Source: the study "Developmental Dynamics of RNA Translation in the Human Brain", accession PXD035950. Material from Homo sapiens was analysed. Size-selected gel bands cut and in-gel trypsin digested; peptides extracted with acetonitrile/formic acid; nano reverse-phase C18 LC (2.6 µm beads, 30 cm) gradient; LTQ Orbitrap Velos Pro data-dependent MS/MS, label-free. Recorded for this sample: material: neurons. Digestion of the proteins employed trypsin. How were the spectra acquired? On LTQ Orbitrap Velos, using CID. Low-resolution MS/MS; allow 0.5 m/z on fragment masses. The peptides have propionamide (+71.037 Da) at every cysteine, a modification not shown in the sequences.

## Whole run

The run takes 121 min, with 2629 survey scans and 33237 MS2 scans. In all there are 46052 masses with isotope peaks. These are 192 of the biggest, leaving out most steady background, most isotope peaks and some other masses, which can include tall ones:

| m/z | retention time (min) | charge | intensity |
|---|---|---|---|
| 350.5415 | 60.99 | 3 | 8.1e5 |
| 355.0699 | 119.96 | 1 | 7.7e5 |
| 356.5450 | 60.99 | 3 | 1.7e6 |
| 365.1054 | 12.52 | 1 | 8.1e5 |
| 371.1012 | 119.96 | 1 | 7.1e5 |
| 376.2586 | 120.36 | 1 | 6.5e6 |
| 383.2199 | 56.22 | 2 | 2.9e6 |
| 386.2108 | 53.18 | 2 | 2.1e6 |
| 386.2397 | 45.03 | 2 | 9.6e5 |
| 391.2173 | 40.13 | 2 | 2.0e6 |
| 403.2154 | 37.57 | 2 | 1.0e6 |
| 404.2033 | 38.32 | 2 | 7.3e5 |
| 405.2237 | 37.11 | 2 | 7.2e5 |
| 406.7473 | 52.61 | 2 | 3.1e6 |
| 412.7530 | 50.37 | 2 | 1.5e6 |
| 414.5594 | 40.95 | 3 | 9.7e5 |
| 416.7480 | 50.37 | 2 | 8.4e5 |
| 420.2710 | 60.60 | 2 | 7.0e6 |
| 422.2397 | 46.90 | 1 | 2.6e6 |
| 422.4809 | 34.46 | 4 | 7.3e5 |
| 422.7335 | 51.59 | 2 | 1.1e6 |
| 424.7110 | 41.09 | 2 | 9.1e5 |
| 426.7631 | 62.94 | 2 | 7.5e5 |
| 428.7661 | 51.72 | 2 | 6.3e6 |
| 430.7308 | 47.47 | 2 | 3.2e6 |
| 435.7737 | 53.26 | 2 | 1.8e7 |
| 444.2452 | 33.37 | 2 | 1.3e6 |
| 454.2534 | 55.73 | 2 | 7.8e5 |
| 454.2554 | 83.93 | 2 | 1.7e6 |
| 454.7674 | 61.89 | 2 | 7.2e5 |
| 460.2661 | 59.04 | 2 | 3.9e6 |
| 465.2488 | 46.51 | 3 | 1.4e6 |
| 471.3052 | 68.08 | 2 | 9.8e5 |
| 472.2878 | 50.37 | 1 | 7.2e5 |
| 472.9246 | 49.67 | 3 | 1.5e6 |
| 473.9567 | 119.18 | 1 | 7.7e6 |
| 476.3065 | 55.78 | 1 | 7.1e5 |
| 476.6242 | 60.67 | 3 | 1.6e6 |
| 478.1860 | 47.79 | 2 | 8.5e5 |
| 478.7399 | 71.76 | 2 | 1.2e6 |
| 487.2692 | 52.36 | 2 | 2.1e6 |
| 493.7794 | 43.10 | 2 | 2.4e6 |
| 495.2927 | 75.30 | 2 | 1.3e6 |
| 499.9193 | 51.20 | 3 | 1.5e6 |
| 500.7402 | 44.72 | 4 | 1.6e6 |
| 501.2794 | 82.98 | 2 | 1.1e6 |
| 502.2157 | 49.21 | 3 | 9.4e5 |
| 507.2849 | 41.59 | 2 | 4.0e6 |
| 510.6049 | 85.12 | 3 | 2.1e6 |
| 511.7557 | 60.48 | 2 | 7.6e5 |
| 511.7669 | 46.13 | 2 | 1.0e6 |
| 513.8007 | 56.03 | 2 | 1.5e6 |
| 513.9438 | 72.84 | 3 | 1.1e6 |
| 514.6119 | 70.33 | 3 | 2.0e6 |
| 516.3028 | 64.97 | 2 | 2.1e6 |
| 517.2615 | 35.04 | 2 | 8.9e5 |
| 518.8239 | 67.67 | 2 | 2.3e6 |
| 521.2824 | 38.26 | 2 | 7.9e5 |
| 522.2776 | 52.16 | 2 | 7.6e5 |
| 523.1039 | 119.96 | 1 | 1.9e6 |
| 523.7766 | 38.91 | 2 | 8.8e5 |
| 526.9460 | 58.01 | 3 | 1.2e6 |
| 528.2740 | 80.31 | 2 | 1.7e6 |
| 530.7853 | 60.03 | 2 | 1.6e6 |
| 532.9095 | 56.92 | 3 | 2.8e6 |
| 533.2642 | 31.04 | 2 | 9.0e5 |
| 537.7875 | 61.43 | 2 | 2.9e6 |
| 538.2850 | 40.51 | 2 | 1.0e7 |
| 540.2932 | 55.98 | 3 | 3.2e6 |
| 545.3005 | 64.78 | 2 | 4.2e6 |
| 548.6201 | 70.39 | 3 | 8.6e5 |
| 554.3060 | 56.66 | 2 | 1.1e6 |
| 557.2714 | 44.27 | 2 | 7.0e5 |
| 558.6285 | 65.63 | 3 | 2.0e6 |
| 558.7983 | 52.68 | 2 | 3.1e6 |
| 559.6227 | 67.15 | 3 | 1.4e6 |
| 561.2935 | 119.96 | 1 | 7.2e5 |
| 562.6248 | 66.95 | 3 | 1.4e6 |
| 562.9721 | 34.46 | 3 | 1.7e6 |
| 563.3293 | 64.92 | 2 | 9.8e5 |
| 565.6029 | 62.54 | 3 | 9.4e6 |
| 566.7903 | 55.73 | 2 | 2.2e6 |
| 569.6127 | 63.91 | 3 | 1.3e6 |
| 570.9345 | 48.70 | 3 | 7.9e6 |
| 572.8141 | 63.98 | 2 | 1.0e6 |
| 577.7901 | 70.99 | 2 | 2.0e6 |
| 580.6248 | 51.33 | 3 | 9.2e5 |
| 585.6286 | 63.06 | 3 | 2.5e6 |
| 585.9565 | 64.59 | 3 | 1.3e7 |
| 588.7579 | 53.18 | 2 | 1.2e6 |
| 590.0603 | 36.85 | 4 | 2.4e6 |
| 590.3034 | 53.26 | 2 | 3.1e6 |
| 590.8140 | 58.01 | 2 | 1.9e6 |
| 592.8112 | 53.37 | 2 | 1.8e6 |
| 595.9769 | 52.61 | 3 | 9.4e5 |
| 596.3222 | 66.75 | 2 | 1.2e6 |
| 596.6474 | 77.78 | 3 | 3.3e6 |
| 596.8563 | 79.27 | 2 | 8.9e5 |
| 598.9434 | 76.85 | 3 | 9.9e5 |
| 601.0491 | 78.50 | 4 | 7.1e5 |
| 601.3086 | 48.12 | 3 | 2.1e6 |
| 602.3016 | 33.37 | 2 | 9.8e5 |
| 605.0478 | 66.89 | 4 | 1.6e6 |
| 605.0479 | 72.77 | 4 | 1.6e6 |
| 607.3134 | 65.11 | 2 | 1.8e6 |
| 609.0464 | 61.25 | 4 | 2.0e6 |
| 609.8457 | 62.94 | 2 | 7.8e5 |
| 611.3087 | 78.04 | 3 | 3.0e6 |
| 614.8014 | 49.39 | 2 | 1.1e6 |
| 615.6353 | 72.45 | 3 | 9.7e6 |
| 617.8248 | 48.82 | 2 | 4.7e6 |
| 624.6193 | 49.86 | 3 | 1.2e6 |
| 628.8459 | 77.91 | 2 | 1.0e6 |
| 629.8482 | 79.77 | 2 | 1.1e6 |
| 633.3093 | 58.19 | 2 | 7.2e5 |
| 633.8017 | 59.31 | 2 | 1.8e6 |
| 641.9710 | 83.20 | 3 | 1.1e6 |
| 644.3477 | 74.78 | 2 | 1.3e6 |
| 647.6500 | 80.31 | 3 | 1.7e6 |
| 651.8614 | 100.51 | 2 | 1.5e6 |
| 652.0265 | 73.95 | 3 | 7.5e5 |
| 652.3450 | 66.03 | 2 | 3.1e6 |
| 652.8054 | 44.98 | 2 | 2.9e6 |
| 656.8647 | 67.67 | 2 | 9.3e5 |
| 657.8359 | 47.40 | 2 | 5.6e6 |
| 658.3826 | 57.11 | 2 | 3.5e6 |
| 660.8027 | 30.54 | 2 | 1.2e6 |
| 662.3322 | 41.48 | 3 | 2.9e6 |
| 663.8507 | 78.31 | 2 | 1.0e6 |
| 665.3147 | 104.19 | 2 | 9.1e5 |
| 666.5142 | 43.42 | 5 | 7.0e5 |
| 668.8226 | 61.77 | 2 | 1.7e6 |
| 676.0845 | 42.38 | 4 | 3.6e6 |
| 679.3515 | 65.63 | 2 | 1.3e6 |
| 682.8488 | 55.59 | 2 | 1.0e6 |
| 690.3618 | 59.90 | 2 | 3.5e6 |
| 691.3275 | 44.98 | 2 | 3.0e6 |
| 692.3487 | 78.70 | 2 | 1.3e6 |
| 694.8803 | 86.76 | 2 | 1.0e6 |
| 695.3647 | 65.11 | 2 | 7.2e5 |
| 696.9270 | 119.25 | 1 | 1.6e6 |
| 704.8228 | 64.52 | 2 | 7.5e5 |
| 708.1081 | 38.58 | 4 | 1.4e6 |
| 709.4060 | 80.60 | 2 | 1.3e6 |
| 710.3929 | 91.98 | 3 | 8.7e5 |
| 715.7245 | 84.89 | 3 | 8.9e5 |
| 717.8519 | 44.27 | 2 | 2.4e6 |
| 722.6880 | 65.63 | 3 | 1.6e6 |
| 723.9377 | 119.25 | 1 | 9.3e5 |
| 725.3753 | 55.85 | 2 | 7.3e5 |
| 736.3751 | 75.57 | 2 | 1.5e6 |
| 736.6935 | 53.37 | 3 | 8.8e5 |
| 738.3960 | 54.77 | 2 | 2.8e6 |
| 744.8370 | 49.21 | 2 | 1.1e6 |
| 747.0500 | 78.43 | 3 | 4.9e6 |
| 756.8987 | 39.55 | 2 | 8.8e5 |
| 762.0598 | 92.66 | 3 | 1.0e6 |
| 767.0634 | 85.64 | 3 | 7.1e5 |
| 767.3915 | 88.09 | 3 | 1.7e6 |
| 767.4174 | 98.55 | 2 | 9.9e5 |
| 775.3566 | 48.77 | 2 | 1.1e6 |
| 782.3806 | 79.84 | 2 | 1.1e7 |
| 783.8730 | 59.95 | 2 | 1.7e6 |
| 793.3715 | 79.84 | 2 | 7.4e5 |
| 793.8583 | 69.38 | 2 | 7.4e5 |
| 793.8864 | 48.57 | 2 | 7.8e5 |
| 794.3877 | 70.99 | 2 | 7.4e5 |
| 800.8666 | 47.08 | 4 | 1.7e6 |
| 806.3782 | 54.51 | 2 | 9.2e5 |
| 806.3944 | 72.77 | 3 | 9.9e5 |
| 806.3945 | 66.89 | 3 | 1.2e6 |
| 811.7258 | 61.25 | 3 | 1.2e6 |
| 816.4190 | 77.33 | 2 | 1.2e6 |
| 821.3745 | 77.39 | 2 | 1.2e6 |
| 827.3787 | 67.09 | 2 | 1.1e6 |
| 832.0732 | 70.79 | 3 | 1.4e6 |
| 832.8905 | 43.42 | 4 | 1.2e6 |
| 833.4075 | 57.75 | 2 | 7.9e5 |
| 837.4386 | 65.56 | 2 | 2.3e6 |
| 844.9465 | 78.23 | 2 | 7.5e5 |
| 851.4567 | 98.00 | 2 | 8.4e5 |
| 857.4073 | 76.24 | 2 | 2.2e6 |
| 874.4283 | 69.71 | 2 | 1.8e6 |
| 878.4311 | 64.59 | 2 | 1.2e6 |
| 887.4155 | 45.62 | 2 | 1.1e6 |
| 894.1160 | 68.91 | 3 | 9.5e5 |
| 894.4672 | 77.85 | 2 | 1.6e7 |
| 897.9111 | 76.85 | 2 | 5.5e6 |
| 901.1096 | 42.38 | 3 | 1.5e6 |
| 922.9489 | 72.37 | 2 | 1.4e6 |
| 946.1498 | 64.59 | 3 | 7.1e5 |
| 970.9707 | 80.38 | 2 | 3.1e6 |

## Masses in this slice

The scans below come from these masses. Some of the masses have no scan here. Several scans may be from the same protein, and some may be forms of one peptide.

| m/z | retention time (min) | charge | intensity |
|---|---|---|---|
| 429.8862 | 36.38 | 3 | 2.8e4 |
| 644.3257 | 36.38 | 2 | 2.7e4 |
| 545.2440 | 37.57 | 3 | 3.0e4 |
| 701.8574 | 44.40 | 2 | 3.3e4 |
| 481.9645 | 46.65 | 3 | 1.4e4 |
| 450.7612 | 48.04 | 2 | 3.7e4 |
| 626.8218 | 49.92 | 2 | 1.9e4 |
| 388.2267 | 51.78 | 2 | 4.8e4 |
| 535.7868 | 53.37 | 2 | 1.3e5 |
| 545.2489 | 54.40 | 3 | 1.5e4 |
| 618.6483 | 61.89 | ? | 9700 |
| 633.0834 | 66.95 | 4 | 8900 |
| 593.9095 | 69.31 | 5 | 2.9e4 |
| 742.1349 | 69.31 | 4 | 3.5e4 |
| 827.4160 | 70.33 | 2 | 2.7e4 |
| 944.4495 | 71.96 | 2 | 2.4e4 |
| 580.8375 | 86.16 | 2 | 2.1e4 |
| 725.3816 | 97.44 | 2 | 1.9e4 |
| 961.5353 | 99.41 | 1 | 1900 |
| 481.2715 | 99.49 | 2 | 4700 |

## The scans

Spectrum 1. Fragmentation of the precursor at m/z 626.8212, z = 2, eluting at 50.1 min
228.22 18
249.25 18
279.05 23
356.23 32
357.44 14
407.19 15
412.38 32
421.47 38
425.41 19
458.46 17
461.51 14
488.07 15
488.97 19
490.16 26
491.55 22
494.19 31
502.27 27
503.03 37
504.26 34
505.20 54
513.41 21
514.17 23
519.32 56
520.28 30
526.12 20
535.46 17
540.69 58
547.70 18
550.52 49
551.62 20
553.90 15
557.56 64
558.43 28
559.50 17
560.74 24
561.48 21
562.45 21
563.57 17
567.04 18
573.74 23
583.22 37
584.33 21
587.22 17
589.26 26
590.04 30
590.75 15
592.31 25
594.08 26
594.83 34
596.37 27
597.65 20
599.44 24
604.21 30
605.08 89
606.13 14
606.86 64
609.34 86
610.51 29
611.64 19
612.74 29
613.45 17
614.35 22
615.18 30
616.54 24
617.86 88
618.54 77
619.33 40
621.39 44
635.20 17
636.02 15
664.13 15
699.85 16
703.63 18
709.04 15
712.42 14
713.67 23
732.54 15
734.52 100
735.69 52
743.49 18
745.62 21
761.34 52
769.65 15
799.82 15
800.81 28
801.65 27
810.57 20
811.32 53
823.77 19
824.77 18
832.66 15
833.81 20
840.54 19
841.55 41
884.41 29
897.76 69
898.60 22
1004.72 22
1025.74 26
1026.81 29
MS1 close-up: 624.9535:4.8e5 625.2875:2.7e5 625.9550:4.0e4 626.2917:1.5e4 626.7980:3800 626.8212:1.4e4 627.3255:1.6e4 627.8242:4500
Putative IDs:
1. INQYIAEM[Oxidation]VR (confidence 99%)
Explained peaks: 228.22 -> b2, 356.23 -> b3, 421.47 -> y3, 502.27 -> b4-NH3, 519.32 -> b4, 550.52 -> y4, 551.62 -> y4 M+1, 614.35 -> b5-H2O, 617.86 -> precursor-H2O(2+), 621.39 -> y5, 703.63 -> b6, 734.52 -> y6, 735.69 -> y6 M+1, 832.66 -> b7, 897.76 -> y7, 898.60 -> y7 M+1, 1025.74 -> y8

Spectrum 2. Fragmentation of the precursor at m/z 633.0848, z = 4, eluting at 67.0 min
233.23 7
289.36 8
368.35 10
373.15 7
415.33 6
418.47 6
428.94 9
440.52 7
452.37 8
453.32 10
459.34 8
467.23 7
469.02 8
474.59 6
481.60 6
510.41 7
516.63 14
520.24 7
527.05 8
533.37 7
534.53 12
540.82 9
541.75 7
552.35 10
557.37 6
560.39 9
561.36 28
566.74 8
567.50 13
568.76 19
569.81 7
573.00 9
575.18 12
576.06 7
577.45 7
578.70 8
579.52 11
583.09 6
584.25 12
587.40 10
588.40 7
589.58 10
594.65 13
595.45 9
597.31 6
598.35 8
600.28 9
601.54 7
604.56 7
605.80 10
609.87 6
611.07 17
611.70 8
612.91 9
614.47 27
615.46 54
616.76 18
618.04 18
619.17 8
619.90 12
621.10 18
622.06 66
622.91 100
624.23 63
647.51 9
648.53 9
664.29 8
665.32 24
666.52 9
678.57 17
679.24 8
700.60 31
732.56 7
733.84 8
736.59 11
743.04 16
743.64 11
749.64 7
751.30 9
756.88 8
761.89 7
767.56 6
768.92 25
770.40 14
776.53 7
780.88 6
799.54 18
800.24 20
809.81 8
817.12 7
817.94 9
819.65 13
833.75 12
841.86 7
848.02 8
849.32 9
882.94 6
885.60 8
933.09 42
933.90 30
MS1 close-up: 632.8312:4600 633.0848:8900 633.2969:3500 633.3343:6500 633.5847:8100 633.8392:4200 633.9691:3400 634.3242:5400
Putative IDs:
1. AHQQSIPAVLEIPSKEHPYDAAK (confidence 99%)
Explained peaks: 552.35 -> b5, 622.06 -> y11(2+), 622.91 -> b17(3+), 664.29 -> y6, 665.32 -> b6, 666.52 -> b6 M+1, 678.57 -> y12(2+), 736.59 -> b14(2+), 743.04 -> y13(2+), 799.54 -> y14(2+), 933.09 -> y17(2+)

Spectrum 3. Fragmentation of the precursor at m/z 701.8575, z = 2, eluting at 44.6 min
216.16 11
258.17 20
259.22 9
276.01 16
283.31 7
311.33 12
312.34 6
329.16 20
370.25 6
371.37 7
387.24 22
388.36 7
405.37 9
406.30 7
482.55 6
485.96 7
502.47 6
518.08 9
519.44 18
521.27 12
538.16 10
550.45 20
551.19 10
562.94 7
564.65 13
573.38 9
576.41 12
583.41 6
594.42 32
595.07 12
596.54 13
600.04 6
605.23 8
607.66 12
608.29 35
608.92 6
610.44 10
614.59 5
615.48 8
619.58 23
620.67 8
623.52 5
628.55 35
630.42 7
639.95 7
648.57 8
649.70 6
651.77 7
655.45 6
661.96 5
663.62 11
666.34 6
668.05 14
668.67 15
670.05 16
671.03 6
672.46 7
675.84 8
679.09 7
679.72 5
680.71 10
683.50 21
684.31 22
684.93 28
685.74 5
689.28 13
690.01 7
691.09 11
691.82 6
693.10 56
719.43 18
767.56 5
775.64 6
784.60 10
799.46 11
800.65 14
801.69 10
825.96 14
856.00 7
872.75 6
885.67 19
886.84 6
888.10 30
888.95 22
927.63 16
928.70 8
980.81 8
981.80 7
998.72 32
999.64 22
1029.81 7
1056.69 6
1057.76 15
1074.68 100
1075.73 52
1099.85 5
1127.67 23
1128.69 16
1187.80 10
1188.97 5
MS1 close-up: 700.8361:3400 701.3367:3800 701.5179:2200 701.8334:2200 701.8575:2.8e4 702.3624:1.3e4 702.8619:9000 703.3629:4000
Putative IDs:
1. NTLPTKETIEQE (confidence 99%)
Explained peaks: 216.16 -> b2, 258.17 -> y2-H2O, 276.01 -> y2, 311.33 -> b3-H2O, 329.16 -> b3, 387.24 -> y3-H2O, 405.37 -> y3, 538.16 -> y9(2+), 594.42 -> y10(2+), 619.58 -> y5, 620.67 -> y5 M+1, 628.55 -> b11(2+), 655.45 -> b6, 693.10 -> precursor-H2O(2+), 767.56 -> b7-NH3, 784.60 -> b7, 885.67 -> b8, 886.84 -> b8 M+1, 980.81 -> b9-H2O, 998.72 -> b9, 999.64 -> b9 M+1, 1056.69 -> y9-H2O, 1074.68 -> y9, 1075.73 -> y9 M+1, 1127.67 -> b10, 1128.69 -> b10 M+1, 1187.80 -> y10, 1188.97 -> y10 M+1

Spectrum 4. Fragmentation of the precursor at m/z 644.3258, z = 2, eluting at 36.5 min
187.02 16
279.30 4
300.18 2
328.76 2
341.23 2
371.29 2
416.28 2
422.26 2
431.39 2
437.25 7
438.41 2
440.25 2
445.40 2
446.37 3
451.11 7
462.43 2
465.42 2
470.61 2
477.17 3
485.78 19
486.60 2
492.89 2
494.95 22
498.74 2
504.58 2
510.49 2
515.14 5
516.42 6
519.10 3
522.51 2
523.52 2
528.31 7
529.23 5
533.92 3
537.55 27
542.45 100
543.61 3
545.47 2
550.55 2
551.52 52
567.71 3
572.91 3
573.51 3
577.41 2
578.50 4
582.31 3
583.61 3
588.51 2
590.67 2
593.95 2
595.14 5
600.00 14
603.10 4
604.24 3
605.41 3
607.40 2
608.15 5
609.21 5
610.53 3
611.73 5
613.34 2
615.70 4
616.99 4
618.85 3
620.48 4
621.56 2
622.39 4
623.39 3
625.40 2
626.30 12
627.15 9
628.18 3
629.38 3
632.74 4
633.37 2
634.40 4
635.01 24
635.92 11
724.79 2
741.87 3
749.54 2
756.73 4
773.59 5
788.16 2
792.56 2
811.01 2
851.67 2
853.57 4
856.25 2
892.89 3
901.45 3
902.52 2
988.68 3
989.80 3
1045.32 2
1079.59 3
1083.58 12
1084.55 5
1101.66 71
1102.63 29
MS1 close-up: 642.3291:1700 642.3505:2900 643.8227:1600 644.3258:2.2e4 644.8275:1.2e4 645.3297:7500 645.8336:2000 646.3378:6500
Putative IDs:
1. HALDAHQQSIPA (confidence 99%)
Explained peaks: 187.02 -> y2, 300.18 -> y3, 437.25 -> b4, 438.41 -> b4 M+1, 485.78 -> b9-H2O(2+), 494.95 -> b9(2+), 515.14 -> y5, 542.45 -> b10-H2O(2+), 551.52 -> b10(2+), 600.00 -> b11(2+), 625.40 -> y6-H2O, 626.30 -> y6-NH3, 635.01 -> precursor-H2O(2+), 901.45 -> b8, 902.52 -> b8 M+1, 1079.59 -> y10, 1083.58 -> b10-H2O, 1101.66 -> b10, 1102.63 -> b10 M+1

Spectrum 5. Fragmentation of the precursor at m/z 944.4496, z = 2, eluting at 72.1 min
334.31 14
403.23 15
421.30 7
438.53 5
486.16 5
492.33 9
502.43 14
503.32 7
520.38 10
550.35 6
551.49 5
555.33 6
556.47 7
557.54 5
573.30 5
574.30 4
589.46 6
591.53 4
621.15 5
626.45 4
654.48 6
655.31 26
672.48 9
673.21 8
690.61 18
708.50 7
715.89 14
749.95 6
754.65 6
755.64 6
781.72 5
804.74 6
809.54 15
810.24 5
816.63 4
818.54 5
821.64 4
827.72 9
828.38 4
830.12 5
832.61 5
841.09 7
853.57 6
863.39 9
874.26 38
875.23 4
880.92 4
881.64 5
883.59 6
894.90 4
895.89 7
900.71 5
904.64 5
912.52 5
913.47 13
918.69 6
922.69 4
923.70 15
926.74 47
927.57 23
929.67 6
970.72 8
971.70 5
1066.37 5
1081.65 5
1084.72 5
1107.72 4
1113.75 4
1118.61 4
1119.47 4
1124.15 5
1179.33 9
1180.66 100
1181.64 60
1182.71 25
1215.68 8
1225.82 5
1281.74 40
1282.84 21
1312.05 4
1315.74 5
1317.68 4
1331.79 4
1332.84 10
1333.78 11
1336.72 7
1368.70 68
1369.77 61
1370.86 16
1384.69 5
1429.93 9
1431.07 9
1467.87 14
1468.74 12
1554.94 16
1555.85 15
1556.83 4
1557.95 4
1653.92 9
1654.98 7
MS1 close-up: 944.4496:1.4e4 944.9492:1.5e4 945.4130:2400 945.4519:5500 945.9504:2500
Putative IDs:
1. SM[Oxidation]VSVSTPISEVYESEK (confidence 99%)
Explained peaks: 334.31 -> b3, 403.23 -> b4-H2O, 421.30 -> b4, 492.33 -> y4, 502.43 -> b5-H2O, 520.38 -> b5, 589.46 -> b6-H2O, 655.31 -> y5, 690.61 -> b7-H2O, 708.50 -> b7, 754.65 -> y6, 827.72 -> y15(2+), 883.59 -> y7, 918.69 -> b9, 970.72 -> y8, 971.70 -> y8 M+1, 1180.66 -> y10, 1181.64 -> y10 M+1, 1215.68 -> b12-H2O, 1281.74 -> y11, 1282.84 -> y11 M+1, 1368.70 -> y12, 1369.77 -> y12 M+1, 1467.87 -> y13, 1468.74 -> y13 M+1, 1554.94 -> y14, 1555.85 -> y14 M+1, 1653.92 -> y15, 1654.98 -> y15 M+1

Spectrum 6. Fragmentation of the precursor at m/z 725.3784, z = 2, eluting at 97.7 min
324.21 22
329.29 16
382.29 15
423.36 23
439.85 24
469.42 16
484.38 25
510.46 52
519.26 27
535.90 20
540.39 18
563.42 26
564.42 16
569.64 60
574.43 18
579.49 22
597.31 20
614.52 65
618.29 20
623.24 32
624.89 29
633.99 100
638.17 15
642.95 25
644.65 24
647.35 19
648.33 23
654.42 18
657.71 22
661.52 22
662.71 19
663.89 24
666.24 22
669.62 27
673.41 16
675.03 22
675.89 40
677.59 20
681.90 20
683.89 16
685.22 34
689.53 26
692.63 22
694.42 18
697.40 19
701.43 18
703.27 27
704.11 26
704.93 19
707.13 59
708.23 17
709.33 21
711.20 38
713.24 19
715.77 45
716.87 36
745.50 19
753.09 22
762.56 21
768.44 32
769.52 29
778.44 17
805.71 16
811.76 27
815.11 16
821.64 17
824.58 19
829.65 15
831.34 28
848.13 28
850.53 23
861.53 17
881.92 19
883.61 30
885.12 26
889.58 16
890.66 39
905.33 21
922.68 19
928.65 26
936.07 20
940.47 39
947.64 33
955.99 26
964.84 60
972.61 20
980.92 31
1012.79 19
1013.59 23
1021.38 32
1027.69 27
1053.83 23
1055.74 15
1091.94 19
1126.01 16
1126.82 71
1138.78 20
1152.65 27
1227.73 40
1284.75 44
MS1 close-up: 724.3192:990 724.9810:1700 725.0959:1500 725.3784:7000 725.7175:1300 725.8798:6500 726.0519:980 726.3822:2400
Putative IDs:
1. LIAVIGDEDTVTGF (confidence 90%)
Explained peaks: 324.21 -> y3, 423.36 -> y4, 510.46 -> b5, 768.44 -> y7, 883.61 -> y8, 940.47 -> y9, 1027.69 -> b10, 1126.82 -> b11, 1152.65 -> y11, 1227.73 -> b12, 1284.75 -> b13

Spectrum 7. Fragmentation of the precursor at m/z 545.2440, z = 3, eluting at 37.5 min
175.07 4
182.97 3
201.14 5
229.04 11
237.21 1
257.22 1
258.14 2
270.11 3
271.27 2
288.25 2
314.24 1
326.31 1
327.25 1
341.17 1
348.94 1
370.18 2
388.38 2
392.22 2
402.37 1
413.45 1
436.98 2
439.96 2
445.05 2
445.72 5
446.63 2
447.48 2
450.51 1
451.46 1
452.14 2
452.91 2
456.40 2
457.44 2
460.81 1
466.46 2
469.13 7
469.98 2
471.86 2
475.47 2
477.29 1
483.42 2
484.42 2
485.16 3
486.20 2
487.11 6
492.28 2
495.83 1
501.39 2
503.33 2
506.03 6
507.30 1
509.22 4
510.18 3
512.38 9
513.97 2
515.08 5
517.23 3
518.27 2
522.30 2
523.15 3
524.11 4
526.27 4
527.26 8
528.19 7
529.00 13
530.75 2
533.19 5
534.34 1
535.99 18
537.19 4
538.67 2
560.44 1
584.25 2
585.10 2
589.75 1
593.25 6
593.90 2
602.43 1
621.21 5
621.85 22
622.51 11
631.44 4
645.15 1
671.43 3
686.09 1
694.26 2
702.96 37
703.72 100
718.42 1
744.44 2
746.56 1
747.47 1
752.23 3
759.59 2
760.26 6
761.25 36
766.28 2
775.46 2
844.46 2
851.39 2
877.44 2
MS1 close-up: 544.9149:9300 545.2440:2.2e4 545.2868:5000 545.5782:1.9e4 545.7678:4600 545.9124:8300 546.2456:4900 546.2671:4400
Putative IDs:
1. IDYGEYM[Oxidation]DKN[Deamidated]NVR (confidence 90%)
2. IDYGEYM[Oxidation]DKNN[Deamidated]VR (confidence 10%)
The fragments leave the site open.
Explained peaks for the first candidate: 175.07 -> y1, 201.14 -> a2, 229.04 -> b2, 503.33 -> y4, 529.00 -> y8(2+), 593.25 -> y9(2+), 621.85 -> y10(2+), 631.44 -> y5, 703.72 -> y11(2+), 761.25 -> y12(2+)

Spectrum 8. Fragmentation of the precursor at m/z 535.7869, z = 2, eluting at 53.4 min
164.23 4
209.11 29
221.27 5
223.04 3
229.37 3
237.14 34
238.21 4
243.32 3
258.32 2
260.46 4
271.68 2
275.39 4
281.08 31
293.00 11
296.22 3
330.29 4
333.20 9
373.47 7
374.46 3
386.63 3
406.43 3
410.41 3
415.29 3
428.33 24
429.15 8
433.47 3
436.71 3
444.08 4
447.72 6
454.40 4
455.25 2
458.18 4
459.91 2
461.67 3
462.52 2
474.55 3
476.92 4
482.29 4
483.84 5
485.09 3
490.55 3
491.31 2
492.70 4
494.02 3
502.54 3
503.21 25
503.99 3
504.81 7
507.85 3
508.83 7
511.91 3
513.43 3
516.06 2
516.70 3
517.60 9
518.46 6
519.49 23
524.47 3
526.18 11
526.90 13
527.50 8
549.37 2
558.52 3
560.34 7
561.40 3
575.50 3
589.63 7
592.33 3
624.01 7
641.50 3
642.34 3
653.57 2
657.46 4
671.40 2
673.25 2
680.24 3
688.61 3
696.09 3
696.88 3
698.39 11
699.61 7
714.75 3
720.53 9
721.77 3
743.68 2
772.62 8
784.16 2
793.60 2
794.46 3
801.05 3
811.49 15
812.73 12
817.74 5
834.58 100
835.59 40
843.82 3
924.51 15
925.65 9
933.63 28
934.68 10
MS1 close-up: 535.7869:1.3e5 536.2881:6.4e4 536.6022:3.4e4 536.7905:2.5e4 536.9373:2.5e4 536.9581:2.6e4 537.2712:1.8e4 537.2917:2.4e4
Putative IDs:
1. HVNMSELIK (confidence 99%)
Explained peaks: 209.11 -> a2, 237.14 -> b2, 333.20 -> b3-H2O, 373.47 -> y3, 482.29 -> b4, 526.90 -> precursor-H2O(2+), 698.39 -> b6, 720.53 -> y6, 794.46 -> b7-NH3, 811.49 -> b7, 834.58 -> y7, 835.59 -> y7 M+1, 924.51 -> b8, 925.65 -> b8 M+1, 933.63 -> y8, 934.68 -> y8 M+1

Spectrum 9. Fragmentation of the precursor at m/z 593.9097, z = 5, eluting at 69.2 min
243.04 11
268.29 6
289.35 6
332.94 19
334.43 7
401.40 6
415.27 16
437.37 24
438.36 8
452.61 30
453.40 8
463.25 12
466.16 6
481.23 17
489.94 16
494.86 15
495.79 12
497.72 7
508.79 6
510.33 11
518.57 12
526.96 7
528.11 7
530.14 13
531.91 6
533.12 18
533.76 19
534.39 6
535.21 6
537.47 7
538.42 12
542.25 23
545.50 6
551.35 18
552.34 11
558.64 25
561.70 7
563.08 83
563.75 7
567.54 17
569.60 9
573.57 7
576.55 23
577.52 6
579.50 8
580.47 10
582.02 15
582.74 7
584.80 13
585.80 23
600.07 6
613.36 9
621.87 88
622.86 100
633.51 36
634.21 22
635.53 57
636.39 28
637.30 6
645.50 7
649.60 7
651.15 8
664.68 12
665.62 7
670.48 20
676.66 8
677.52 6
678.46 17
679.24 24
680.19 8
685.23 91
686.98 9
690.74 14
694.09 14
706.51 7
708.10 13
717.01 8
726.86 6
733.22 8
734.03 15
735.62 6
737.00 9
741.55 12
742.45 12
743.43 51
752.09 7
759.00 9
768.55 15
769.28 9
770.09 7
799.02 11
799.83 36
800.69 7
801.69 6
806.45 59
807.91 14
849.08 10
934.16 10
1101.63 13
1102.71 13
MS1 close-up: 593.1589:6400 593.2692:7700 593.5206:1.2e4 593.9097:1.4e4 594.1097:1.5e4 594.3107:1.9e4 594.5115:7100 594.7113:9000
Relative to scan 2, this peptide measures about 436.20 Da heavier. The peaks in common include scan 2's y11(2+), y12(2+) and y14(2+). Moved by the same mass: that scan's b6 to 1101.63 (b10 here).
Putative IDs:
1. HALDAHQQSIPAVLEIPSKEHPYDAAK (confidence 99%)
Explained peaks: 289.35 -> y3, 437.37 -> b4, 438.36 -> b4 M+1, 494.86 -> b9(2+) or b14(3+), 551.35 -> b10(2+), 621.87 -> y11(2+), 635.53 -> b12(2+), 645.50 -> b6, 678.46 -> y12(2+), 685.23 -> b13(2+), 741.55 -> b14(2+), 799.83 -> y14(2+), 849.08 -> y15(2+), 1101.63 -> b10

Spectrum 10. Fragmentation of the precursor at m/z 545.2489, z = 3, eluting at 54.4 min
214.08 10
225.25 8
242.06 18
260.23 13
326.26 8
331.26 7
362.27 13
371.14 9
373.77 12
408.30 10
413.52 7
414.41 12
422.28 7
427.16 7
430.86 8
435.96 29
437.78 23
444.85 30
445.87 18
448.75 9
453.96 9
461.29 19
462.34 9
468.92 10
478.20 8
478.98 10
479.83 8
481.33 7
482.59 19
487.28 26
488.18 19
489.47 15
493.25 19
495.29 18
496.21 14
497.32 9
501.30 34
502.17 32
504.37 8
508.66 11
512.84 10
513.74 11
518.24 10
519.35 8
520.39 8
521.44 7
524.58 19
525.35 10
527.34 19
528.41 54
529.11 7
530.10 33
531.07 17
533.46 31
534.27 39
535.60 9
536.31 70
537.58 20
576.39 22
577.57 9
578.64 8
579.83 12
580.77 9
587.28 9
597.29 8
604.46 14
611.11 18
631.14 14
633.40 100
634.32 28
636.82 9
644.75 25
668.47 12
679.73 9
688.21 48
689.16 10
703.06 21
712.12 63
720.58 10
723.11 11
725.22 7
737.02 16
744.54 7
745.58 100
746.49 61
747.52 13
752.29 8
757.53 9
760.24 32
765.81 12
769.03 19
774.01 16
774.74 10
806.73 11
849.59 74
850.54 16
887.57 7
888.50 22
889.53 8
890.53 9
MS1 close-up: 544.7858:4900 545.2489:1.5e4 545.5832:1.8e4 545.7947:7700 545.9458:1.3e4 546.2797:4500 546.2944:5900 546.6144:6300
Putative IDs:
1. SGDSEVYQLGDVSQK, carrying a sodium ion in place of a proton (+21.982 Da) at an undetermined site (confidence 90%)
Explained peaks: 260.23 -> b3, 362.27 -> y3, 373.77 -> y7(2+), 437.78 -> y8(2+), 444.85 -> b8(2+), 461.29 -> y4, 501.30 -> b9(2+), 530.10 -> b10(2+), 576.39 -> y5, 577.57 -> y5 M+1, 587.28 -> b11(2+), 597.29 -> b6, 633.40 -> y6, 634.32 -> y6 M+1, 636.82 -> b12(2+), 688.21 -> y12(2+), 744.54 -> b14(2+), 745.58 -> y13(2+), 760.24 -> b7, 774.01 -> y14(2+), 888.50 -> b8, 889.53 -> b8 M+1

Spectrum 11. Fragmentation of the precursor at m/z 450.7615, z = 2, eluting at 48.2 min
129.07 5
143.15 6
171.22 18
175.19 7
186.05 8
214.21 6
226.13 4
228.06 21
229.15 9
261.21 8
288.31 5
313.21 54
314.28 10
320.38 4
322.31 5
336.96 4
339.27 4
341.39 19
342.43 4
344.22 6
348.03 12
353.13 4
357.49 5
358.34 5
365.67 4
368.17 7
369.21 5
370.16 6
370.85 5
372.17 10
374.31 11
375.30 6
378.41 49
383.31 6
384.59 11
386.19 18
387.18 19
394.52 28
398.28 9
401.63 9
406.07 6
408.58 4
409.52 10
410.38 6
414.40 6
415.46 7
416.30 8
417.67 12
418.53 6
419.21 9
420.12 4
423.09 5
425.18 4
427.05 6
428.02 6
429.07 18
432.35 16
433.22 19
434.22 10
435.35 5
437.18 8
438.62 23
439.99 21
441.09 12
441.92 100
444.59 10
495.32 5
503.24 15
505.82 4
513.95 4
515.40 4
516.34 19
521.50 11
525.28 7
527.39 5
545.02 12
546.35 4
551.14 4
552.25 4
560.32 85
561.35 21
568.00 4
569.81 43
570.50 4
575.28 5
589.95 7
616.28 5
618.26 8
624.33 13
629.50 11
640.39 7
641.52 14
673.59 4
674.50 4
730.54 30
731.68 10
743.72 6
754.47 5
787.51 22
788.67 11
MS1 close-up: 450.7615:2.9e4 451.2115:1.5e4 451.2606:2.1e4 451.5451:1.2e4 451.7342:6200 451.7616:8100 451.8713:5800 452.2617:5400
Putative IDs:
1. LGGIGELNK (confidence 99%)
Explained peaks: 143.15 -> a2, 171.22 -> b2, 228.06 -> b3, 261.21 -> y2, 341.39 -> b4, 374.31 -> y3, 394.52 -> y8(2+), 398.28 -> b5, 441.92 -> precursor-H2O(2+), 503.24 -> y4, 527.39 -> b6, 560.32 -> y5, 561.35 -> y5 M+1, 640.39 -> b7, 673.59 -> y6, 730.54 -> y7, 731.68 -> y7 M+1, 754.47 -> b8, 787.51 -> y8, 788.67 -> y8 M+1

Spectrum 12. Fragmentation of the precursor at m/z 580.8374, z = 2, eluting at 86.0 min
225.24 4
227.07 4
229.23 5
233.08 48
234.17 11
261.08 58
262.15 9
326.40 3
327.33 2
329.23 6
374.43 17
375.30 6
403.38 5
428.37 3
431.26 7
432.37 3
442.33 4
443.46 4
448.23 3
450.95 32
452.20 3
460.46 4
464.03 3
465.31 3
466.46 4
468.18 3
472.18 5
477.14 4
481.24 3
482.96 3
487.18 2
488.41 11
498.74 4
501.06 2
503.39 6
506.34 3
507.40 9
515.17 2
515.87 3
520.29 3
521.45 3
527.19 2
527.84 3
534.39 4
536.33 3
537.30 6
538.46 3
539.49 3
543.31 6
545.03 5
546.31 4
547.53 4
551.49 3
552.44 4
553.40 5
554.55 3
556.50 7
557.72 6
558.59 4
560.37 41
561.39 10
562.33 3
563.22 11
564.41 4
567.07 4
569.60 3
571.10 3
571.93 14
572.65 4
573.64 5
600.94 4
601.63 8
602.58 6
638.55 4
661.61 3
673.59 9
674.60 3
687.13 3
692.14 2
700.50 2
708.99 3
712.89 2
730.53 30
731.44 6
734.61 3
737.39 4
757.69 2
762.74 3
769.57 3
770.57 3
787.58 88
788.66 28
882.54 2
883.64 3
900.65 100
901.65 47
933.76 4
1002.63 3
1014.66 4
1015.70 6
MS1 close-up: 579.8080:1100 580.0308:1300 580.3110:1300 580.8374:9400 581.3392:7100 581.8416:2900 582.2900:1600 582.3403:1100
Compared with scan 11, the neutral mass is about 260.15 Da heavier. Recurring here: scan 11's y4, y5, y6, y7 and y8. Shifted by that mass: that scan's b3 to 488.41 (b5 here), b4 to 601.63 (b6 here), b8 to 1014.66 (b10 here).
Putative IDs:
1. FLLGGIGELNK (confidence 99%)
Explained peaks: 233.08 -> a2, 261.08 -> y2 or b2, 374.43 -> y3 or b3, 403.38 -> a4, 450.95 -> y9(2+), 488.41 -> b5, 503.39 -> y4, 507.40 -> y10(2+), 560.37 -> y5, 561.39 -> y5 M+1, 571.93 -> precursor-H2O(2+), 601.63 -> b6, 673.59 -> y6, 674.60 -> y6 M+1, 730.53 -> y7, 731.44 -> y7 M+1, 787.58 -> y8, 788.66 -> y8 M+1, 900.65 -> y9, 901.65 -> y9 M+1, 1014.66 -> b10

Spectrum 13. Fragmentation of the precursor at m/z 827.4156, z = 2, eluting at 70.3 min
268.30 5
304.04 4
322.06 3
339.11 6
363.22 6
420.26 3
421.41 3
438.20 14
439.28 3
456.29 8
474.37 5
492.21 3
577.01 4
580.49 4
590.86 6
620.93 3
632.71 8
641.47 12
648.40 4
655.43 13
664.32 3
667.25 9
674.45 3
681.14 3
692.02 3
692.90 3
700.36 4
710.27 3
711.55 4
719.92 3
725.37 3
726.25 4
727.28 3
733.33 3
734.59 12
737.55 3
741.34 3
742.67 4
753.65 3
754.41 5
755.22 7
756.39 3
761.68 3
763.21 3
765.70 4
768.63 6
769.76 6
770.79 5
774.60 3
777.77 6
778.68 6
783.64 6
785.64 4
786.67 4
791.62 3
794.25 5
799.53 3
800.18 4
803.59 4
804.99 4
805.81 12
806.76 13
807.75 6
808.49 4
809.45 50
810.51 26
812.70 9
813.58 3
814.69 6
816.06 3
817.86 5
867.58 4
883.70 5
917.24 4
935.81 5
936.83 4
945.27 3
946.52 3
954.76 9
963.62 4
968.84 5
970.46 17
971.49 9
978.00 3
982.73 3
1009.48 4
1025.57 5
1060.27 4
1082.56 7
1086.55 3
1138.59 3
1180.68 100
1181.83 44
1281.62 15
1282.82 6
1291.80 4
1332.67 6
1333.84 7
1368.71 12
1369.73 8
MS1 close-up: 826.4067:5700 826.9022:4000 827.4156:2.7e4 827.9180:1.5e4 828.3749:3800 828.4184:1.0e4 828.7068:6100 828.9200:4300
Relative to scan 5, this peptide measures about 234.07 Da lighter. Recurring here: scan 5's y4, y5, y6, y8, y10, y11 and y12.
Putative IDs:
1. VSVSTPISEVYESEK (confidence 99%)
Explained peaks: 268.30 -> b3-H2O, 363.22 -> y3, 456.29 -> b5-H2O, 492.21 -> y4, 641.47 -> y11(2+), 655.43 -> y5, 734.59 -> y13(2+), 754.41 -> y6, 970.46 -> y8, 971.49 -> y8 M+1, 1180.68 -> y10, 1181.83 -> y10 M+1, 1281.62 -> y11, 1291.80 -> b12, 1368.71 -> y12, 1369.73 -> y12 M+1

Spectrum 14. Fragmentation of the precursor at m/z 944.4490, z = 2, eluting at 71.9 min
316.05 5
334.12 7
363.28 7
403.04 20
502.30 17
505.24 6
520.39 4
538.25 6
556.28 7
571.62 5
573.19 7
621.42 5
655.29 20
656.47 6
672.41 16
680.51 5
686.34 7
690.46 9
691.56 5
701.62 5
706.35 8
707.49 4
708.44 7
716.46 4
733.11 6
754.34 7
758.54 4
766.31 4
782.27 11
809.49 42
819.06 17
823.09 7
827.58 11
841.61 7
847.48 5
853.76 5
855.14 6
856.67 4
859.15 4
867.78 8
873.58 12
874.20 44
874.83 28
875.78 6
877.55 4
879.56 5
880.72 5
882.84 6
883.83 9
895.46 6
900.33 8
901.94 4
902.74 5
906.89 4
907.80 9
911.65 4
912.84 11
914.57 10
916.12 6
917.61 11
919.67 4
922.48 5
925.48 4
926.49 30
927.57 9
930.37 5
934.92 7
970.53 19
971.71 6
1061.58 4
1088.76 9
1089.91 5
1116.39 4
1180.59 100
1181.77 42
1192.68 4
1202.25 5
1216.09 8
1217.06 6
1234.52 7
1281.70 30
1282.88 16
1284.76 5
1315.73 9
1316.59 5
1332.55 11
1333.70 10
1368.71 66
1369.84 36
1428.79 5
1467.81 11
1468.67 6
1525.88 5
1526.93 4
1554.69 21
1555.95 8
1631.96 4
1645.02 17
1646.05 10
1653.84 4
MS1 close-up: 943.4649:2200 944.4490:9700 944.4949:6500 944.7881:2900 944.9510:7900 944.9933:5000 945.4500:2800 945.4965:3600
The same precursor as scan 5 and at about the same time. Shared peaks include scan 5's y8, y10, y11, y12, y13, y14, y15 and y15(2+).
Putative IDs:
1. SM[Oxidation]VSVSTPISEVYESEK (confidence 99%)
Explained peaks: 334.12 -> b3, 363.28 -> y3, 502.30 -> b5-H2O, 520.39 -> b5, 655.29 -> y5, 656.47 -> y5 M+1, 690.46 -> b7-H2O, 691.56 -> b7-H2O M+1, 708.44 -> b7, 754.34 -> y6, 827.58 -> y15(2+), 970.53 -> y8, 971.71 -> y8 M+1, 1180.59 -> y10, 1181.77 -> y10 M+1, 1281.70 -> y11, 1282.88 -> y11 M+1, 1368.71 -> y12, 1369.84 -> y12 M+1, 1467.81 -> y13, 1468.67 -> y13 M+1, 1525.88 -> b14, 1526.93 -> b14 M+1, 1554.69 -> y14, 1653.84 -> y15

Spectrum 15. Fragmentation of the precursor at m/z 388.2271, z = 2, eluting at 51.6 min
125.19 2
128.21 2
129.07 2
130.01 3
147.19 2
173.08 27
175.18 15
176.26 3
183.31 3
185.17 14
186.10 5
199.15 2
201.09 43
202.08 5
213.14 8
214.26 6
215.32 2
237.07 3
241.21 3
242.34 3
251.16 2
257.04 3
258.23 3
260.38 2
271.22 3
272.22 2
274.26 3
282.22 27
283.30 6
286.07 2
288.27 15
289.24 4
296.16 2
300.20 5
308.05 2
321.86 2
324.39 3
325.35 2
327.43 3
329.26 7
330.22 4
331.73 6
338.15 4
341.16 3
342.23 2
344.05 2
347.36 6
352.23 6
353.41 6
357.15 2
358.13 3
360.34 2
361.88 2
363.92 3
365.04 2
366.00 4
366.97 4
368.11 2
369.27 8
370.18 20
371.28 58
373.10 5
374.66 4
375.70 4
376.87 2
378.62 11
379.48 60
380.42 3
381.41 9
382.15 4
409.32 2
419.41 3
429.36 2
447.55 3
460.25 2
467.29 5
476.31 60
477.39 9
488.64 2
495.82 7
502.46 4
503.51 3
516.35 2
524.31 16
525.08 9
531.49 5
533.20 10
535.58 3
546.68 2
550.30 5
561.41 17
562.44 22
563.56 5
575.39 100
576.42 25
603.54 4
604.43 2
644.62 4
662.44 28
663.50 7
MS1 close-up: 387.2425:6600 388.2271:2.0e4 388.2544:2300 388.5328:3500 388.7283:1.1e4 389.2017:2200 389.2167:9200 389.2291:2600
Putative IDs:
1. ISVFRPG (confidence 95%)
Explained peaks: 173.08 -> y2 or a2, 201.09 -> b2, 282.22 -> b3-H2O, 288.27 -> y5(2+), 300.20 -> b3, 329.26 -> y3, 379.48 -> precursor-H2O(2+), 429.36 -> b4-H2O, 476.31 -> y4, 477.39 -> y4 M+1, 575.39 -> y5, 576.42 -> y5 M+1, 662.44 -> y6, 663.50 -> y6 M+1

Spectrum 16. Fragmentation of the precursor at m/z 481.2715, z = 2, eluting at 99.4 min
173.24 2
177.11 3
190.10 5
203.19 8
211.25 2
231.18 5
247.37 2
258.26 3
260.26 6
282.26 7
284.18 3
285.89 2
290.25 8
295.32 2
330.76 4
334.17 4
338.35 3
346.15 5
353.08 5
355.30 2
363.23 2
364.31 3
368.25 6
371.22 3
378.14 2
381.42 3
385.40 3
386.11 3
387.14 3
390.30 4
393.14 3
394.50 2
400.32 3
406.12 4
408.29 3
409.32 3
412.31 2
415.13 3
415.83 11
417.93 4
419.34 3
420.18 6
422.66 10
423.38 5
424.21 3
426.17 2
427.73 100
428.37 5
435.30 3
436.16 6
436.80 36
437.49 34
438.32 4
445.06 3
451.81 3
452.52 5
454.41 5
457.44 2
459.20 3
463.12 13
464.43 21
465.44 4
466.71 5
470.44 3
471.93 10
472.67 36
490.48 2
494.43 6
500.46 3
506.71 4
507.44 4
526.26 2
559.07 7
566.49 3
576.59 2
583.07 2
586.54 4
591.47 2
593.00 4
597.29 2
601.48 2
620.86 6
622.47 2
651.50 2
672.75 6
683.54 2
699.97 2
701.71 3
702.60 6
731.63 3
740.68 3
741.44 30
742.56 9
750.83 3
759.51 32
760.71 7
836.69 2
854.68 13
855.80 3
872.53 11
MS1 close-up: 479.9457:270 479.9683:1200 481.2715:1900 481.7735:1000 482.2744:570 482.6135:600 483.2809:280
Putative IDs:
1. NPVTIFSLA (confidence 99%)
Explained peaks: 203.19 -> y2, 290.25 -> y3, 412.31 -> b4, 419.34 -> y4-H2O, 437.49 -> y4, 438.32 -> y4 M+1, 472.67 -> precursor-H2O(2+), 507.44 -> b5-H2O, 741.44 -> b7-H2O, 742.56 -> b7-H2O M+1, 759.51 -> b7, 760.71 -> b7 M+1, 854.68 -> b8-H2O, 855.80 -> b8-H2O M+1, 872.53 -> b8

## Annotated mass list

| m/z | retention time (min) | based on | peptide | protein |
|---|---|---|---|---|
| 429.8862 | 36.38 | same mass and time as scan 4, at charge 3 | HALDAHQQSIPA | ATP6V1F |
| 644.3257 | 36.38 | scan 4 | HALDAHQQSIPA | ATP6V1F |
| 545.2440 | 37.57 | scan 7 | IDYGEYM[Oxidation]DKN[Deamidated]NVR (site uncertain) | SSBP1 |
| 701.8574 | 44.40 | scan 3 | NTLPTKETIEQE | TMSB10 |
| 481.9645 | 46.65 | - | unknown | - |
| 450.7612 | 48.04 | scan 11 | LGGIGELNK | ATP6V1F |
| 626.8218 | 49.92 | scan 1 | INQYIAEM[Oxidation]VR | ATP6V1F |
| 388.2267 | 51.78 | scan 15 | ISVFRPG | SSBP1 |
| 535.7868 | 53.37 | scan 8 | HVNMSELIK | MAP1LC3B2 (or a close relative) |
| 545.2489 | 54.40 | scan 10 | SGDSEVYQLGDVSQK, carrying a sodium ion in place of a proton (+21.982 Da) at an undetermined site | SSBP1 |
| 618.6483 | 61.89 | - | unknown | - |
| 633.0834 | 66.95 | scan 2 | AHQQSIPAVLEIPSKEHPYDAAK | ATP6V1F |
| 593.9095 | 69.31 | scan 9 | HALDAHQQSIPAVLEIPSKEHPYDAAK | ATP6V1F |
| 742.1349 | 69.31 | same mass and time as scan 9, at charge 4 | HALDAHQQSIPAVLEIPSKEHPYDAAK | ATP6V1F |
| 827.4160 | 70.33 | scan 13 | VSVSTPISEVYESEK | MAP1LC3B2 (or a close relative) |
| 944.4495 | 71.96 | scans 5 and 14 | SM[Oxidation]VSVSTPISEVYESEK | MAP1LC3B2 (or a close relative) |
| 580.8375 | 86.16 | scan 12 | FLLGGIGELNK | ATP6V1F |
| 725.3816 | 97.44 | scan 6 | LIAVIGDEDTVTGF | ATP6V1F |
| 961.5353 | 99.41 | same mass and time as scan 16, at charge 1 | NPVTIFSLA | SSBP1 |
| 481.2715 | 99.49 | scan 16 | NPVTIFSLA | SSBP1 |

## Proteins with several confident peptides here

- Scans 1, 2, 4, 6, 9, 11 and 12: 7 peptides of V-type proton ATPase subunit F (ATP6V1F, Q16864). These scans cover residues 7-30 and 66-102 of its 119 residues.
- Scans 5, 8, 13 and 14: 3 peptides of Microtubule-associated protein 1 light chain 3 beta 2 (MAP1LC3B2, A6NCE7). These scans cover residues 57-65 and 87-103 of its 125 residues. Each could also come from a close relative.
- Scans 7, 10, 15 and 16: 4 peptides of Single-stranded DNA-binding protein, mitochondrial (SSBP1, Q04837). These scans cover residues 52-60, 67-81, 87-93 and 114-126 of its 148 residues.